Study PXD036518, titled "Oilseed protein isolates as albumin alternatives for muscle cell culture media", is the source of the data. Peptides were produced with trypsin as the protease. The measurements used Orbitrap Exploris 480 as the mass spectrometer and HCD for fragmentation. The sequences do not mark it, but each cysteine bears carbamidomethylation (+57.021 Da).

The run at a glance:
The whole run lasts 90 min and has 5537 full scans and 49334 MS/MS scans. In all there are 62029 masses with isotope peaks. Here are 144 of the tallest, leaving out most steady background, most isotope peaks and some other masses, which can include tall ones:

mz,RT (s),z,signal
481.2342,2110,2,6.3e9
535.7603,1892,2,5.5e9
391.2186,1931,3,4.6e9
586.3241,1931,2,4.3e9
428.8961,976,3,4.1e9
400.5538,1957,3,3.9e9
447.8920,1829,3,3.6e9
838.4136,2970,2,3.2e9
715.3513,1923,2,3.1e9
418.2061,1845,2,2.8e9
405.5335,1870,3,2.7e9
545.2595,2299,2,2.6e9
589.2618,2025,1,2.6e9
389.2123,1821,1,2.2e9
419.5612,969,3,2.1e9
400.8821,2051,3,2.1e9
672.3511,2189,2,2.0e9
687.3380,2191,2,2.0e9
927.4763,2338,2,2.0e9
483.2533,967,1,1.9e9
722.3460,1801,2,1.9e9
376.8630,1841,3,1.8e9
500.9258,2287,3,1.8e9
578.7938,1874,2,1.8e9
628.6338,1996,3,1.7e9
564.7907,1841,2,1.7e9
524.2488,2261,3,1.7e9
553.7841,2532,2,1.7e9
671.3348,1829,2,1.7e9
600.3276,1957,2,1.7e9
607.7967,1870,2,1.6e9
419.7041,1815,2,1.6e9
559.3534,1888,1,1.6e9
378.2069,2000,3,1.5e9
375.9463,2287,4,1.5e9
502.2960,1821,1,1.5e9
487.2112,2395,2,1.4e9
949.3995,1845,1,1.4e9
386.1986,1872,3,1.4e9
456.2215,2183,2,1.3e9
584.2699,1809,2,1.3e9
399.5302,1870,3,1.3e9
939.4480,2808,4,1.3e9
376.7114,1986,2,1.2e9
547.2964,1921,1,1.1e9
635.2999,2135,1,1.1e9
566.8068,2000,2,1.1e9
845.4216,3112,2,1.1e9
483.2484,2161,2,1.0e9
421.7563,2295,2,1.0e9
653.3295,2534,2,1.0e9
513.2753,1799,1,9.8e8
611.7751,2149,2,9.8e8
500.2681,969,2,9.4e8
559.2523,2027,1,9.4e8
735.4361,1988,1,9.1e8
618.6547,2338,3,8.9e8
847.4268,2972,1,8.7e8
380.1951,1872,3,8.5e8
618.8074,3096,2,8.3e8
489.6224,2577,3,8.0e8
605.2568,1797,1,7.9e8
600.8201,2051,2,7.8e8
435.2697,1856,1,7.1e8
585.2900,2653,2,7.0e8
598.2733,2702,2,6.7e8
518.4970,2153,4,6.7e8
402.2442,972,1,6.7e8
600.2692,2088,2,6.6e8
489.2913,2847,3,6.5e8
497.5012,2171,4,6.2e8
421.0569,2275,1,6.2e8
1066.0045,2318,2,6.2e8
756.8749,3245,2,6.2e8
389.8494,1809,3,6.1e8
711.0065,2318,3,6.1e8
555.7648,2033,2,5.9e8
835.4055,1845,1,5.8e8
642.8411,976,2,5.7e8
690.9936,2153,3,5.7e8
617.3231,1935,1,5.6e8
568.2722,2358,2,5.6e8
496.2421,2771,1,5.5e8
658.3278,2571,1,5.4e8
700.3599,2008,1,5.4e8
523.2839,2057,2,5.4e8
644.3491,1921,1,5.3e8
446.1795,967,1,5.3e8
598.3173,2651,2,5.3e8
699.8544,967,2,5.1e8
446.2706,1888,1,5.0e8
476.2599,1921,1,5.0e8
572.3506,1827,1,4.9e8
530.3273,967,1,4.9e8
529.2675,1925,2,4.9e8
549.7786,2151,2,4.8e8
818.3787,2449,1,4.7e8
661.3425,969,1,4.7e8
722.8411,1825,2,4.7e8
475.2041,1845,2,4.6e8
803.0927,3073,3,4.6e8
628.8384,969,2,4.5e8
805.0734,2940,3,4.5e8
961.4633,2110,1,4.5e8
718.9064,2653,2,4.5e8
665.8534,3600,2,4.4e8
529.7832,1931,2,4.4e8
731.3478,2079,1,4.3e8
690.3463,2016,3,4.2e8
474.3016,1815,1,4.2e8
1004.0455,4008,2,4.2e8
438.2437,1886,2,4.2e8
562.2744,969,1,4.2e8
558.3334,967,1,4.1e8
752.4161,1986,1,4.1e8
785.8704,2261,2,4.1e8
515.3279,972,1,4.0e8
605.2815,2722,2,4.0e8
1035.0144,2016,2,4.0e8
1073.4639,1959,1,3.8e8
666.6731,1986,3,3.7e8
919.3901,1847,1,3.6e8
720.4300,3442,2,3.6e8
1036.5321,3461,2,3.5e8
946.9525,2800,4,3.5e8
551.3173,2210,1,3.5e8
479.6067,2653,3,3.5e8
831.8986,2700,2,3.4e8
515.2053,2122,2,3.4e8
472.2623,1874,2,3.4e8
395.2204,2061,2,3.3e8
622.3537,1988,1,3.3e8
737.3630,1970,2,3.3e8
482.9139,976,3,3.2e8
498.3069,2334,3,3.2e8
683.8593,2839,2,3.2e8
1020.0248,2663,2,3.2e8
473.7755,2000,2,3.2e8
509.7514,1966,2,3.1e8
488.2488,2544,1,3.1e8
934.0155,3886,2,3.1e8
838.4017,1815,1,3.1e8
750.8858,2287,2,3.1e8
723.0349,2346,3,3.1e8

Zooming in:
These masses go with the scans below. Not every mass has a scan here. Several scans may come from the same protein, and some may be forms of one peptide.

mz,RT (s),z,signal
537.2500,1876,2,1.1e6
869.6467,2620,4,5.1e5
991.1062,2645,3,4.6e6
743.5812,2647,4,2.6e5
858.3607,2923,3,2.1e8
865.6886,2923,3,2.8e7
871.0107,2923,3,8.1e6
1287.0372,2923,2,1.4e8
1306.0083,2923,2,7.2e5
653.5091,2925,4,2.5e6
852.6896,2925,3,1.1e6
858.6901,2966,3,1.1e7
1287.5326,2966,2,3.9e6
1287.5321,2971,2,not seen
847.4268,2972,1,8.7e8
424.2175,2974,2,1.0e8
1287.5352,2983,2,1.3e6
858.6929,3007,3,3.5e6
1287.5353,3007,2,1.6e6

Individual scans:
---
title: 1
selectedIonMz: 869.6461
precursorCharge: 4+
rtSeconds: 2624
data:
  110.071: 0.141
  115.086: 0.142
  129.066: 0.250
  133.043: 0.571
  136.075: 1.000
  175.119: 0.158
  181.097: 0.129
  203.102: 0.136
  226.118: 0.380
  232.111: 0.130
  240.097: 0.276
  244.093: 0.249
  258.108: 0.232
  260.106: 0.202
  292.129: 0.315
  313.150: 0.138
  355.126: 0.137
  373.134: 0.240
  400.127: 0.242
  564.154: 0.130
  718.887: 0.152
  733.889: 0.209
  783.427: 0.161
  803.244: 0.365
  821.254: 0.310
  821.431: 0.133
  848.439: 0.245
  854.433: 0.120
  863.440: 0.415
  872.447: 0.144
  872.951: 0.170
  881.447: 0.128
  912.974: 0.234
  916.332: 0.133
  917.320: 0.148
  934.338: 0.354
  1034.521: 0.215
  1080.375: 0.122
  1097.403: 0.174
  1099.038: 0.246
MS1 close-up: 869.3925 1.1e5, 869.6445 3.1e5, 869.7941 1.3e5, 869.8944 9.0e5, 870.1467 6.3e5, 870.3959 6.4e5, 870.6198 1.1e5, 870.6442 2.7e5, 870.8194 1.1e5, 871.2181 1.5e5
Suggested sequence: EQCCNELYQEDQVCVCPTLK[Hex]QAAKSVR
Match probability: 20%
Competing matches: EQCCNELYQEDQVCVCPTLKQAAK[Hex]SVR 15%; other 65%
Fragment matches, assuming the first:
| m/z | ion |
|---|---|
| 136.075 | Y immonium |
| 133.043 | C(cam) immonium |
| 803.244 | b6-H2O |
| 934.338 | b7 |
| 821.254 | b6 |
| 240.097 | b2-H2O |
| 400.127 | b3-H2O |
| 373.134 | internal-QED |
| 258.108 | b2 |
| 1097.403 | b8 |
| 175.119 | y1 |
| 917.320 | b7-NH3 |
| 355.126 | internal-QED-H2O |
| 916.332 | b7-H2O |
| 564.154 | internal-CCNE |
| 881.447 | y14-H2O²⁺ |
| 1080.375 | b8-NH3 |

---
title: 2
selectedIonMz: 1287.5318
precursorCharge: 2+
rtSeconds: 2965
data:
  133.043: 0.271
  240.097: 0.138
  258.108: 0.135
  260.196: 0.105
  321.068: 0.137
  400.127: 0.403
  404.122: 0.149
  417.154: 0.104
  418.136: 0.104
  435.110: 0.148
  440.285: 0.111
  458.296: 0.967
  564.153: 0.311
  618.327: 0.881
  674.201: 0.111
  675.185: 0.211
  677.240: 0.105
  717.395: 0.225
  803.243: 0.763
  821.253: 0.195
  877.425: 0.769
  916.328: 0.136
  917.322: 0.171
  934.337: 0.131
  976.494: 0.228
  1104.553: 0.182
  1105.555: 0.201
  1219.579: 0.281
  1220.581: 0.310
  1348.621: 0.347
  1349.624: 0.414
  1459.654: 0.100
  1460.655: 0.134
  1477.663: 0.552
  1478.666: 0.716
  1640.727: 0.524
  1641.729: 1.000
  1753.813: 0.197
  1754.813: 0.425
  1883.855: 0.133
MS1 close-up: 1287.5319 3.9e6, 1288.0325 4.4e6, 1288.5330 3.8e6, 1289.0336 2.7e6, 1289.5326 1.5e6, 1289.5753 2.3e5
Suggested sequence: EQCCNELYQ[Deamidated]EDQVCVCPTLK
Match probability: 95%
Fragment matches:
| m/z | ion |
|---|---|
| 1641.729 | y13 isotope |
| 458.296 | y4 |
| 618.327 | y5 |
| 877.425 | y7 |
| 803.243 | b6-H2O |
| 1478.666 | y12 isotope |
| 1477.663 | y12 |
| 1640.727 | y13 |
| 1349.624 | y11 isotope |
| 400.127 | b3-H2O |
| 1348.621 | y11 |
| 564.153 | internal-CCNE |
| 1220.581 | y10 isotope |
| 1219.579 | y10 |
| 133.043 | C(cam) immonium |
| 976.494 | y8 |
| 717.395 | y6 |
| 675.185 | b5-NH3 |
| 1105.555 | y9 isotope |
| 1753.813 | y14 |
| 821.253 | b6 |
| 1104.553 | y9 |
| 404.122 | internal-CNE |
| 435.110 | internal-CCN |
| 240.097 | b2-H2O |
| 321.068 | internal-CC |
| 916.328 | b7-H2O |
| 258.108 | b2 |
| 1460.655 | y12-H2O isotope |
| 934.337 | b7 |
| 674.201 | b5-H2O |
| 440.285 | y4-H2O |
| 260.196 | y2 |
| 418.136 | b3 |
| 1459.654 | y12-H2O |

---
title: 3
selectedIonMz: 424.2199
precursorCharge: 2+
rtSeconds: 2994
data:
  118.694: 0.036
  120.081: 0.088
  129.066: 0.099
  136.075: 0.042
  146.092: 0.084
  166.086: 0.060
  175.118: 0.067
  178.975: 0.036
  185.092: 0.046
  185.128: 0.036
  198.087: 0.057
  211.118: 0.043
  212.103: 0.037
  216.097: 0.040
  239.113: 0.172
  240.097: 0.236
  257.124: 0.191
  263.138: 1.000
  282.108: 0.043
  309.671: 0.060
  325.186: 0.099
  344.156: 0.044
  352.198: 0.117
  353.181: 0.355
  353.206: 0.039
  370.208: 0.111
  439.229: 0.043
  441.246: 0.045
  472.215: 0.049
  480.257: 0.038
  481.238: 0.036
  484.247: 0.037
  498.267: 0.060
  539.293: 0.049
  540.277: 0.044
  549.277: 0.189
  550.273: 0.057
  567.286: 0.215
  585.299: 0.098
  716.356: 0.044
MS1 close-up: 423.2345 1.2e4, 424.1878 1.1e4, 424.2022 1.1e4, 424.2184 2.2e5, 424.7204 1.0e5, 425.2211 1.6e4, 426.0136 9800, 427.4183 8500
Suggested sequence: QQLAGSPF
Match probability: 99%
Fragment matches:
| m/z | ion |
|---|---|
| 263.138 | y2 |
| 353.181 | b3-NH3 |
| 240.097 | b2-NH3 |
| 567.286 | b6-H2O |
| 257.124 | b2 |
| 239.113 | b2-H2O |
| 352.198 | b3-H2O |
| 370.208 | b3 |
| 129.066 | internal-AG |
| 585.299 | b6 |
| 120.081 | F immonium |
| 166.086 | y1 |
| 498.267 | b5 |
| 198.087 | internal-AGS-H2O |
| 185.092 | internal-SP |
| 441.246 | b4 |
| 216.097 | internal-AGS |
| 480.257 | b5-H2O |
| 481.238 | b5-NH3 |
| 185.128 | internal-LA |

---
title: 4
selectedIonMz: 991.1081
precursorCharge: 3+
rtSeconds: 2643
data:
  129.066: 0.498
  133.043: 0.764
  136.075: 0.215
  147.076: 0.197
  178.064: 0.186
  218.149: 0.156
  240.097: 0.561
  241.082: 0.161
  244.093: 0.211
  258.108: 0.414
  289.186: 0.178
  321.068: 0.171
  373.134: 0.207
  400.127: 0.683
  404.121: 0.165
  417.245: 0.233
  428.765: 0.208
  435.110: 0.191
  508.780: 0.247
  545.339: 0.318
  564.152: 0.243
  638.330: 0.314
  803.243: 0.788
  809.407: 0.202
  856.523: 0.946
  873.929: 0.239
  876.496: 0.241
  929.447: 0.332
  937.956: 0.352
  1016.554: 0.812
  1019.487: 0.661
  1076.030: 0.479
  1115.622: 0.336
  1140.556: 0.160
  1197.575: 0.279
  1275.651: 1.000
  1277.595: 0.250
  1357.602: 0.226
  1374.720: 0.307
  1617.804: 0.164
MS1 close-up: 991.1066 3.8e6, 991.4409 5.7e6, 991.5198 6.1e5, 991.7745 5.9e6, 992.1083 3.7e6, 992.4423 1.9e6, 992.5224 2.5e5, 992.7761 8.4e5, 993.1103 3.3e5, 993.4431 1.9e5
Suggested sequence: EQCCNELYQEDQVCVCPTLKQAAK
Match probability: 99%
Fragment matches:
| m/z | ion |
|---|---|
| 1275.651 | y11 |
| 856.523 | y8 |
| 1016.554 | y9 |
| 803.243 | b6-H2O |
| 133.043 | C(cam) immonium |
| 400.127 | b3-H2O |
| 1019.487 | y17²⁺ |
| 240.097 | b2-H2O |
| 1076.030 | y18²⁺ |
| 258.108 | b2 |
| 937.956 | y16²⁺ |
| 1115.622 | y10 |
| 929.447 | y16-NH3²⁺ |
| 545.339 | y5 |
| 638.330 | y11²⁺ |
| 1374.720 | y12 |
| 1197.575 | y20²⁺ |
| 1277.595 | y21²⁺ |
| 508.780 | y9²⁺ |
| 564.152 | internal-CCNE |
| 873.929 | y15²⁺ |
| 417.245 | y4 |
| 1357.602 | y22²⁺ |
| 136.075 | Y immonium |
| 244.093 | internal-NE |
| 428.765 | y8²⁺ |
| 373.134 | internal-QED |
| 809.407 | y14²⁺ |
| 435.110 | internal-CCN |
| 289.186 | y3 |
| 321.068 | internal-CC |
| 404.121 | internal-CNE |
| 1617.804 | y14 |
| 241.082 | b2-NH3 |
| 1140.556 | y19²⁺ |
| 218.149 | y2 |

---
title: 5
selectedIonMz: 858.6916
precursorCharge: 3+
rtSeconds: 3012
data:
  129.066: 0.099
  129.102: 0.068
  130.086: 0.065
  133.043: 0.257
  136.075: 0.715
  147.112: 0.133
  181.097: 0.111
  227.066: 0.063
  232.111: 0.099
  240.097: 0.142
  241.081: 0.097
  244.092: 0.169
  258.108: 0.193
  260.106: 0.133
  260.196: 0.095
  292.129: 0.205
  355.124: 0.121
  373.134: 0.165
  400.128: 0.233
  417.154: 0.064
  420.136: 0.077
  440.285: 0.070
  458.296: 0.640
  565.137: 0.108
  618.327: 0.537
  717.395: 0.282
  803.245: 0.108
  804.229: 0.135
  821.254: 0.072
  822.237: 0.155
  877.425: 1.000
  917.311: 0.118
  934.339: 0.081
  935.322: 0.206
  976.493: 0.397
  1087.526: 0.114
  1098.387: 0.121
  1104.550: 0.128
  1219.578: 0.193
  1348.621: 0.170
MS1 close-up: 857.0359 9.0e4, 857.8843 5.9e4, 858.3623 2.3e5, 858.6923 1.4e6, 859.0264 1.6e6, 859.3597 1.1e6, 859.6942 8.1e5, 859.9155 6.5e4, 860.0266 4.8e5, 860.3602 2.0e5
Same neutral mass as scan 2, at another charge. A modification may sit on another residue here, which would move the fragments between the two sites. The peaks in common include that scan's y4, y5, y6, y7, y8, y9, y10 and y11.
Suggested sequence: EQCCN[Deamidated]ELYQEDQVCVCPTLK
Match probability: 85%
Competing matches: other 15%
Fragment matches:
| m/z | ion |
|---|---|
| 877.425 | y7 |
| 136.075 | Y immonium |
| 458.296 | y4 |
| 618.327 | y5 |
| 976.493 | y8 |
| 717.395 | y6 |
| 133.043 | C(cam) immonium |
| 400.128 | b3-H2O |
| 935.322 | b7 |
| 292.129 | internal-YQ |
| 1219.578 | y10 |
| 258.108 | b2 |
| 1348.621 | y11 |
| 244.092 | internal-DQ |
| 373.134 | internal-QED |
| 822.237 | b6 |
| 240.097 | b2-H2O |
| 804.229 | b6-H2O |
| 147.112 | y1 |
| 260.106 | internal-VC |
| 1104.550 | y9 |
| 1098.387 | b8 |
| 355.124 | internal-QED-H2O |
| 917.311 | b7-H2O |
| 1087.526 | y9-NH3 |
| 565.137 | internal-CCN[Deamidated]E |
| 232.111 | internal-VC-CO |
| 241.081 | b2-NH3 |
| 260.196 | y2 |
| 420.136 | internal-CVC |
| 440.285 | y4-H2O |
| 129.102 | y1-H2O |
| 130.086 | y1-NH3 |

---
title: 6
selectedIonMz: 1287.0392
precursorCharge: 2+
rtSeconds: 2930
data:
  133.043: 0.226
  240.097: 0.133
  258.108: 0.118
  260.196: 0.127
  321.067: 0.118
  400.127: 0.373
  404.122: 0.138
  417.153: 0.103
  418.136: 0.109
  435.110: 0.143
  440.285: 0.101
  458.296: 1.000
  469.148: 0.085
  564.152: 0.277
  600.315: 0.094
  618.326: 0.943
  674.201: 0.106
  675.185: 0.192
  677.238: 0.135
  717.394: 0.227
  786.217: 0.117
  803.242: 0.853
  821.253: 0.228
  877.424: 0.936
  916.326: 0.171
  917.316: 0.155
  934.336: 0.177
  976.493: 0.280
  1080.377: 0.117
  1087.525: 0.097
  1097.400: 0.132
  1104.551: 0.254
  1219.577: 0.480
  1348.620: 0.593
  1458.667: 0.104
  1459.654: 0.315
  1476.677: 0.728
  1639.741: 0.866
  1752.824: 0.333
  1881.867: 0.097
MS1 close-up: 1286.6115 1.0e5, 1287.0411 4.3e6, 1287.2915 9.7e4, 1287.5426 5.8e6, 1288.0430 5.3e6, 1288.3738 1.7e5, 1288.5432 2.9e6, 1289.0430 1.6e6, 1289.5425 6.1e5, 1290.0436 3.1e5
Against scan 2, the neutral mass is about 0.99 Da lighter. Recurring here: that scan's y4, y5, y6, y7, y8, y9, y10 and y11. Shifted by that mass: that scan's y12 to 1476.677, y13 to 1639.741, y14 to 1752.824.
Suggested sequence: EQCCNELYQEDQVCVCPTLK
Match probability: 99%
Fragment matches:
| m/z | ion |
|---|---|
| 458.296 | y4 |
| 618.326 | y5 |
| 877.424 | y7 |
| 1639.741 | y13 |
| 803.242 | b6-H2O |
| 1476.677 | y12 |
| 1348.620 | y11 |
| 1219.577 | y10 |
| 400.127 | b3-H2O |
| 1752.824 | y14 |
| 1459.654 | y12-NH3 |
| 976.493 | y8 |
| 564.152 | internal-CCNE |
| 1104.551 | y9 |
| 821.253 | b6 |
| 717.394 | y6 |
| 133.043 | C(cam) immonium |
| 675.185 | b5-NH3 |
| 934.336 | b7 |
| 916.326 | b7-H2O |
| 917.316 | b7-NH3 |
| 435.110 | internal-CCN |
| 404.122 | internal-CNE |
| 240.097 | b2-H2O |
| 1097.400 | b8 |
| 260.196 | y2 |
| 321.067 | internal-CC |
| 258.108 | b2 |
| 1080.377 | b8-NH3 |
| 418.136 | b3 |
| 674.201 | b5-H2O |
| 1458.667 | y12-H2O |
| 440.285 | y4-H2O |
| 1087.525 | y9-NH3 |
| 1881.867 | y15 |
| 600.315 | y5-H2O |

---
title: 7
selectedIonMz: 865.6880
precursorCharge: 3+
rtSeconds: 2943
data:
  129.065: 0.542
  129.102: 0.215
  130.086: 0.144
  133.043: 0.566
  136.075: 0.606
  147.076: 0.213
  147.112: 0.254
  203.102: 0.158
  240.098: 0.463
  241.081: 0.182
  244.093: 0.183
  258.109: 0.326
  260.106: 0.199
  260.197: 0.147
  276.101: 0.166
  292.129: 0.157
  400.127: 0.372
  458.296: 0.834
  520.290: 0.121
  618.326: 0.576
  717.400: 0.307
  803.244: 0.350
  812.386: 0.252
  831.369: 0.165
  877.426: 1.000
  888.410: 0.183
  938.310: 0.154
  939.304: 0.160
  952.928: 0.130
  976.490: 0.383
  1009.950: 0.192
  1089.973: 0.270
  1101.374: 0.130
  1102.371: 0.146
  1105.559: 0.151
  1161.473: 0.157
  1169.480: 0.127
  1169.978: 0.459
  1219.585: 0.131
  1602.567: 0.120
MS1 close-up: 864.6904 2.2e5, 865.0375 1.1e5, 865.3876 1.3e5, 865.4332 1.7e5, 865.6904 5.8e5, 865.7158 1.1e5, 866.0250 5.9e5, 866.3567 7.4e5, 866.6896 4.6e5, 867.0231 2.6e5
Suggested sequence: EQCCNELYQEDQVCVCPTLK with a sodium ion in place of a proton (+21.982 Da) (unlocalised)
Match probability: 40%
Competing matches: other 60%
Fragment matches:
| m/z | ion |
|---|---|
| 877.426 | y7 |
| 458.296 | y4 |
| 136.075 | Y immonium |
| 618.326 | y5 |
| 133.043 | C(cam) immonium |
| 240.098 | b2-H2O |
| 976.490 | y8 |
| 400.127 | b3-H2O |
| 258.109 | b2 |
| 717.400 | y6 |
| 147.112 | y1 |
| 129.102 | y1-H2O |
| 260.106 | internal-VC |
| 244.093 | internal-DQ |
| 241.081 | b2-NH3 |
| 939.304 | b7-NH3 |
| 292.129 | internal-YQ |
| 938.310 | b7-H2O |
| 260.197 | y2 |
| 1102.371 | b8-H2O isotope |
| 130.086 | y1-NH3 |
| 1219.585 | y10 |
| 1101.374 | b8-H2O |
| 1169.480 | y18²⁺ |

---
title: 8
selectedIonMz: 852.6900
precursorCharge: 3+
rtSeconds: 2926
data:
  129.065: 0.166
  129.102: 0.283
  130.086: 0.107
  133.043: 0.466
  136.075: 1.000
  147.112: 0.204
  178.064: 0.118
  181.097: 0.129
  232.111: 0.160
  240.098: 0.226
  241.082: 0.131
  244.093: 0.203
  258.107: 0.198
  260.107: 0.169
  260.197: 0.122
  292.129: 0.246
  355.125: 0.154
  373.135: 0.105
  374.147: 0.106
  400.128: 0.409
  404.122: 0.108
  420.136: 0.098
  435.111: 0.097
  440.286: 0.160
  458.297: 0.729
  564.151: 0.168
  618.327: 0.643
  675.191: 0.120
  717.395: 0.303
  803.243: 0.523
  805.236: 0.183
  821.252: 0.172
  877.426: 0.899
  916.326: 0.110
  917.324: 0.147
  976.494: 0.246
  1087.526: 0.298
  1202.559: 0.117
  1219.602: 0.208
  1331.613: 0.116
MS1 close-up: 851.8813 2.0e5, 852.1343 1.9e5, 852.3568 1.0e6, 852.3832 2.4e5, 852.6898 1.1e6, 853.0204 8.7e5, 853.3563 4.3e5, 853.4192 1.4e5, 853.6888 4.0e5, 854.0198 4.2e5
Suggested sequence: not identified

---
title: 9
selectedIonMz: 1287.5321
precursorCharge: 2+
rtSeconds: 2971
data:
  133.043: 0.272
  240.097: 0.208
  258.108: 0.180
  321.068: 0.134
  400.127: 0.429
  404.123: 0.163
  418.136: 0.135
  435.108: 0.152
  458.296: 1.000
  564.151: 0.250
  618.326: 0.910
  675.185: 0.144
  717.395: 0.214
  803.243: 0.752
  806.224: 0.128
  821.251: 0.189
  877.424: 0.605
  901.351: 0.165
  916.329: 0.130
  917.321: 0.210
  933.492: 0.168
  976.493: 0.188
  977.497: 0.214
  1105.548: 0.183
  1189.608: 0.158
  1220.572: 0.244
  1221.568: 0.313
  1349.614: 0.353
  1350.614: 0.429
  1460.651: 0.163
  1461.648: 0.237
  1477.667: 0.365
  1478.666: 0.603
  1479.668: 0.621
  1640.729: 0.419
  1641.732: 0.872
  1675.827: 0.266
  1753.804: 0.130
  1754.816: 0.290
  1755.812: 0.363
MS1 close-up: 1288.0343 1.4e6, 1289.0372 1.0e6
The same precursor as scan 2 and at about the same time. A modification may sit on another residue here, which would move the fragments between the two sites. Shared peaks include that scan's y4, y5, y6, y7, y8, y12, y13 and y14.
Suggested sequence: EQCCNELYQEDQ[Deamidated]VCVCPTLK
Match probability: 99%
Fragment matches:
| m/z | ion |
|---|---|
| 458.296 | y4 |
| 618.326 | y5 |
| 803.243 | b6-H2O |
| 1479.668 | y12 2nd isotope |
| 877.424 | y7 |
| 1478.666 | y12 isotope |
| 400.127 | b3-H2O |
| 1350.614 | y11 isotope |
| 1640.729 | y13 |
| 1477.667 | y12 |
| 1349.614 | y11 |
| 1221.568 | y10 isotope |
| 133.043 | C(cam) immonium |
| 564.151 | internal-CCNE |
| 1220.572 | y10 |
| 1461.648 | y12-NH3 isotope |
| 717.395 | y6 |
| 977.497 | y8 isotope |
| 917.321 | b7-NH3 |
| 240.097 | b2-H2O |
| 821.251 | b6 |
| 976.493 | y8 |
| 1105.548 | y9 |
| 258.108 | b2 |
| 404.123 | internal-CNE |
| 1460.651 | y12-NH3 |
| 435.108 | internal-CCN |
| 675.185 | b5-NH3 |
| 418.136 | b3 |
| 321.068 | internal-CC |
| 1753.804 | y14 |
| 916.329 | b7-H2O |

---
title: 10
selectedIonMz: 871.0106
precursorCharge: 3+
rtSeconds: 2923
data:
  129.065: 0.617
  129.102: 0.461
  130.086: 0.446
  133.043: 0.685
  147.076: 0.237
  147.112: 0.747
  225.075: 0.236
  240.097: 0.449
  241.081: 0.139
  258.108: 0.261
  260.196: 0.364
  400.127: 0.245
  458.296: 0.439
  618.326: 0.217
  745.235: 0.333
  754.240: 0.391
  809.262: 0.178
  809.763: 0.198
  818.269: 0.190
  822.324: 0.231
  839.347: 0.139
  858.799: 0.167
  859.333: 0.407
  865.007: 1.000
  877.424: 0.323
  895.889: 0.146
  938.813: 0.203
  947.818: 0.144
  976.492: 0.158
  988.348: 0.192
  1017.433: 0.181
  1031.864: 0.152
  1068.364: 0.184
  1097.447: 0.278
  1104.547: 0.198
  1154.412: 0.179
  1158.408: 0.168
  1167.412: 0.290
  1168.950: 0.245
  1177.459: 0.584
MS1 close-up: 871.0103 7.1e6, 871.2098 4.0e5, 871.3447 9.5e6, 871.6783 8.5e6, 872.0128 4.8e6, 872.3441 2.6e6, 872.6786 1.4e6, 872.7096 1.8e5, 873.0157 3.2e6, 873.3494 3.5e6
Relative to scan 6, this peptide measures about 37.95 Da heavier. The peaks in common include scan 6's b2, y2, y4, y5, y7, y8 and y9.
Suggested sequence: EQCCNELYQEDQVCVCPTLK and a calcium ion in place of two protons (+37.947 Da), position not fixed by the fragments
Match probability: 90%
Fragment matches:
| m/z | ion |
|---|---|
| 865.007 | parent-H2O³⁺ |
| 147.112 | y1 |
| 133.043 | C(cam) immonium |
| 1177.459 | y18²⁺ |
| 129.102 | y1-H2O |
| 240.097 | b2-H2O |
| 130.086 | y1-NH3 |
| 458.296 | y4 |
| 260.196 | y2 |
| 877.424 | y7 |
| 1097.447 | y17²⁺ |
| 258.108 | b2 |
| 1168.950 | y18-NH3²⁺ |
| 400.127 | b3-H2O |
| 618.326 | y5 |
| 1104.547 | y9 |
| 1017.433 | y16²⁺ |
| 976.492 | y8 |
| 895.889 | y14²⁺ |
| 839.347 | y13²⁺ |
| 241.081 | b2-NH3 |

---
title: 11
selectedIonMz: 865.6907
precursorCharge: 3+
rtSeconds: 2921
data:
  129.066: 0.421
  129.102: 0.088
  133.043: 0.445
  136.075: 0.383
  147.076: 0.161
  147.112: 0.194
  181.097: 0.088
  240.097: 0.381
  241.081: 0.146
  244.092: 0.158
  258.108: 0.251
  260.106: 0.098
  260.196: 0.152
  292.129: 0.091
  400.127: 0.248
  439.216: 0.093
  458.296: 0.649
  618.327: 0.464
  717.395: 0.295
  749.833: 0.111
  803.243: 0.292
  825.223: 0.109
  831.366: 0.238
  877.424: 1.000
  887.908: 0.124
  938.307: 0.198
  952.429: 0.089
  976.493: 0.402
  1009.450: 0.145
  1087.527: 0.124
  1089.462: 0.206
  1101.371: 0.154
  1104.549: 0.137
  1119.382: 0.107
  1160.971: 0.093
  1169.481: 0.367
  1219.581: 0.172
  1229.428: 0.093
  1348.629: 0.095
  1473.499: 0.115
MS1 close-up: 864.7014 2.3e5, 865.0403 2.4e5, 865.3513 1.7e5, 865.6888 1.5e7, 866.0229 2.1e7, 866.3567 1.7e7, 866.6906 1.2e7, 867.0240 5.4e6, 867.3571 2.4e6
Suggested sequence: no reliable match

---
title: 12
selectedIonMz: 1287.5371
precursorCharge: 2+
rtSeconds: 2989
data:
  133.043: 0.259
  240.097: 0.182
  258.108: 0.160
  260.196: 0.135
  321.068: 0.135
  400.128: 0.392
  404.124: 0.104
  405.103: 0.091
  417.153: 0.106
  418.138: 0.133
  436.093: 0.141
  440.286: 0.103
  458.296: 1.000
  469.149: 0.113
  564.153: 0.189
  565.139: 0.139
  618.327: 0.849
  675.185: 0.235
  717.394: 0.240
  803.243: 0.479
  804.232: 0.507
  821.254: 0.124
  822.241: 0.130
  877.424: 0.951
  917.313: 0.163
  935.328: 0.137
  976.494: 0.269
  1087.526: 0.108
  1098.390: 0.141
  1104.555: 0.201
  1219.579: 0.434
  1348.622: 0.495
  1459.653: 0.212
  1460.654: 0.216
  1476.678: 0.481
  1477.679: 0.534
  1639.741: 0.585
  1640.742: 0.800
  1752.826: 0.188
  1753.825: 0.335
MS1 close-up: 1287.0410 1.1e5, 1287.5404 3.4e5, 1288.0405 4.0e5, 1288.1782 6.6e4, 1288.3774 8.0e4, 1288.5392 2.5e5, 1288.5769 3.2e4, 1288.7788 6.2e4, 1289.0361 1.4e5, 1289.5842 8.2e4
Same neutral mass as scan 5, in a different charge state and at about the same time. Recurring here: that scan's y4, y5, y6, y7, y8, y9, y10 and y11.
Suggested sequence: EQCCN[Deamidated]ELYQEDQVCVCPTLK
Match probability: 85%
Competing matches: EQCCNELYQEDQVCVCPTLK selected as M+1 5%
Fragment matches, assuming the first:
| m/z | ion |
|---|---|
| 458.296 | y4 |
| 877.424 | y7 |
| 618.327 | y5 |
| 1640.742 | y13 isotope |
| 1639.741 | y13 |
| 1477.679 | y12 isotope |
| 804.232 | b6-H2O |
| 1348.622 | y11 |
| 1476.678 | y12 |
| 1219.579 | y10 |
| 400.128 | b3-H2O |
| 1753.825 | y14 isotope |
| 976.494 | y8 |
| 133.043 | C(cam) immonium |
| 717.394 | y6 |
| 675.185 | b5-H2O |
| 1460.654 | y12-NH3 isotope |
| 1459.653 | y12-NH3 |
| 1104.555 | y9 |
| 564.153 | internal-QCCN[Deamidated] |
| 1752.826 | y14 |
| 240.097 | b2-H2O |
| 917.313 | b7-H2O |
| 258.108 | b2 |
| 436.093 | internal-CCN[Deamidated] |
| 1098.390 | b8 |
| 565.139 | internal-CCN[Deamidated]E |
| 935.328 | b7 |
| 260.196 | y2 |
| 321.068 | internal-CC |
| 418.138 | b3 |
| 822.241 | b6 |
| 1087.526 | y9-NH3 |
| 440.286 | y4-H2O |

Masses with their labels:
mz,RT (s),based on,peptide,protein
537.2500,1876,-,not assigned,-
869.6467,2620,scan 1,EQCCNELYQEDQVCVCPTLK[Hex]QAAKSVR (only a guess),"Napin-1A (P24565), if the peptide is right"
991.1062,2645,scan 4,EQCCNELYQEDQVCVCPTLKQAAK,Napin-1A (P24565)
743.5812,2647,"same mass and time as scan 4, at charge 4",EQCCNELYQEDQVCVCPTLKQAAK,Napin-1A (P24565)
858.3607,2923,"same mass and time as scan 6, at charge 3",EQCCNELYQEDQVCVCPTLK,Napin-1A (P24565)
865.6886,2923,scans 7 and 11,EQCCNELYQEDQVCVCPTLK + a sodium ion in place of a proton (+21.982 Da) (site open) (only a guess),"Napin-1A (P24565), if the peptide is right"
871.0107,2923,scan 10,EQCCNELYQEDQVCVCPTLK + a calcium ion in place of two protons (+37.947 Da) (site open),Napin-1A (P24565)
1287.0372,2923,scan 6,EQCCNELYQEDQVCVCPTLK,Napin-1A (P24565)
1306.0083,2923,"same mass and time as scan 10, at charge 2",EQCCNELYQEDQVCVCPTLK with a calcium ion in place of two protons (+37.947 Da) (unlocalised),Napin-1A (P24565)
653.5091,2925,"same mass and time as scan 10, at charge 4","EQCCNELYQEDQVCVCPTLK, carrying a calcium ion in place of two protons (+37.947 Da) at an undetermined site",Napin-1A (P24565)
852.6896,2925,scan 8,not assigned,-
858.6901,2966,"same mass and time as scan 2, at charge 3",EQCCNELYQ[Deamidated]EDQVCVCPTLK,Napin-1A (P24565)
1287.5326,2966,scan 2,EQCCNELYQ[Deamidated]EDQVCVCPTLK,Napin-1A (P24565)
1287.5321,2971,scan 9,EQCCNELYQEDQ[Deamidated]VCVCPTLK,Napin-1A (P24565)
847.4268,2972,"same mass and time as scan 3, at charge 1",QQLAGSPF,Napin-1A (P24565)
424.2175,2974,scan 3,QQLAGSPF,Napin-1A (P24565)
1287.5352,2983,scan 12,EQCCN[Deamidated]ELYQEDQVCVCPTLK,Napin-1A (P24565)
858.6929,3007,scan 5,EQCCN[Deamidated]ELYQEDQVCVCPTLK,Napin-1A (P24565)
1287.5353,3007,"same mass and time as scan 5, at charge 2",EQCCN[Deamidated]ELYQEDQVCVCPTLK,Napin-1A (P24565)

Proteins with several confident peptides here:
- Scans 2, 3, 4, 5, 6, 9, 10 and 12: 3 peptides of Napin-1A (P24565). These scans cover residues 24-31 and 43-66 of its 110 residues. Scans 1 and 7 may belong here too.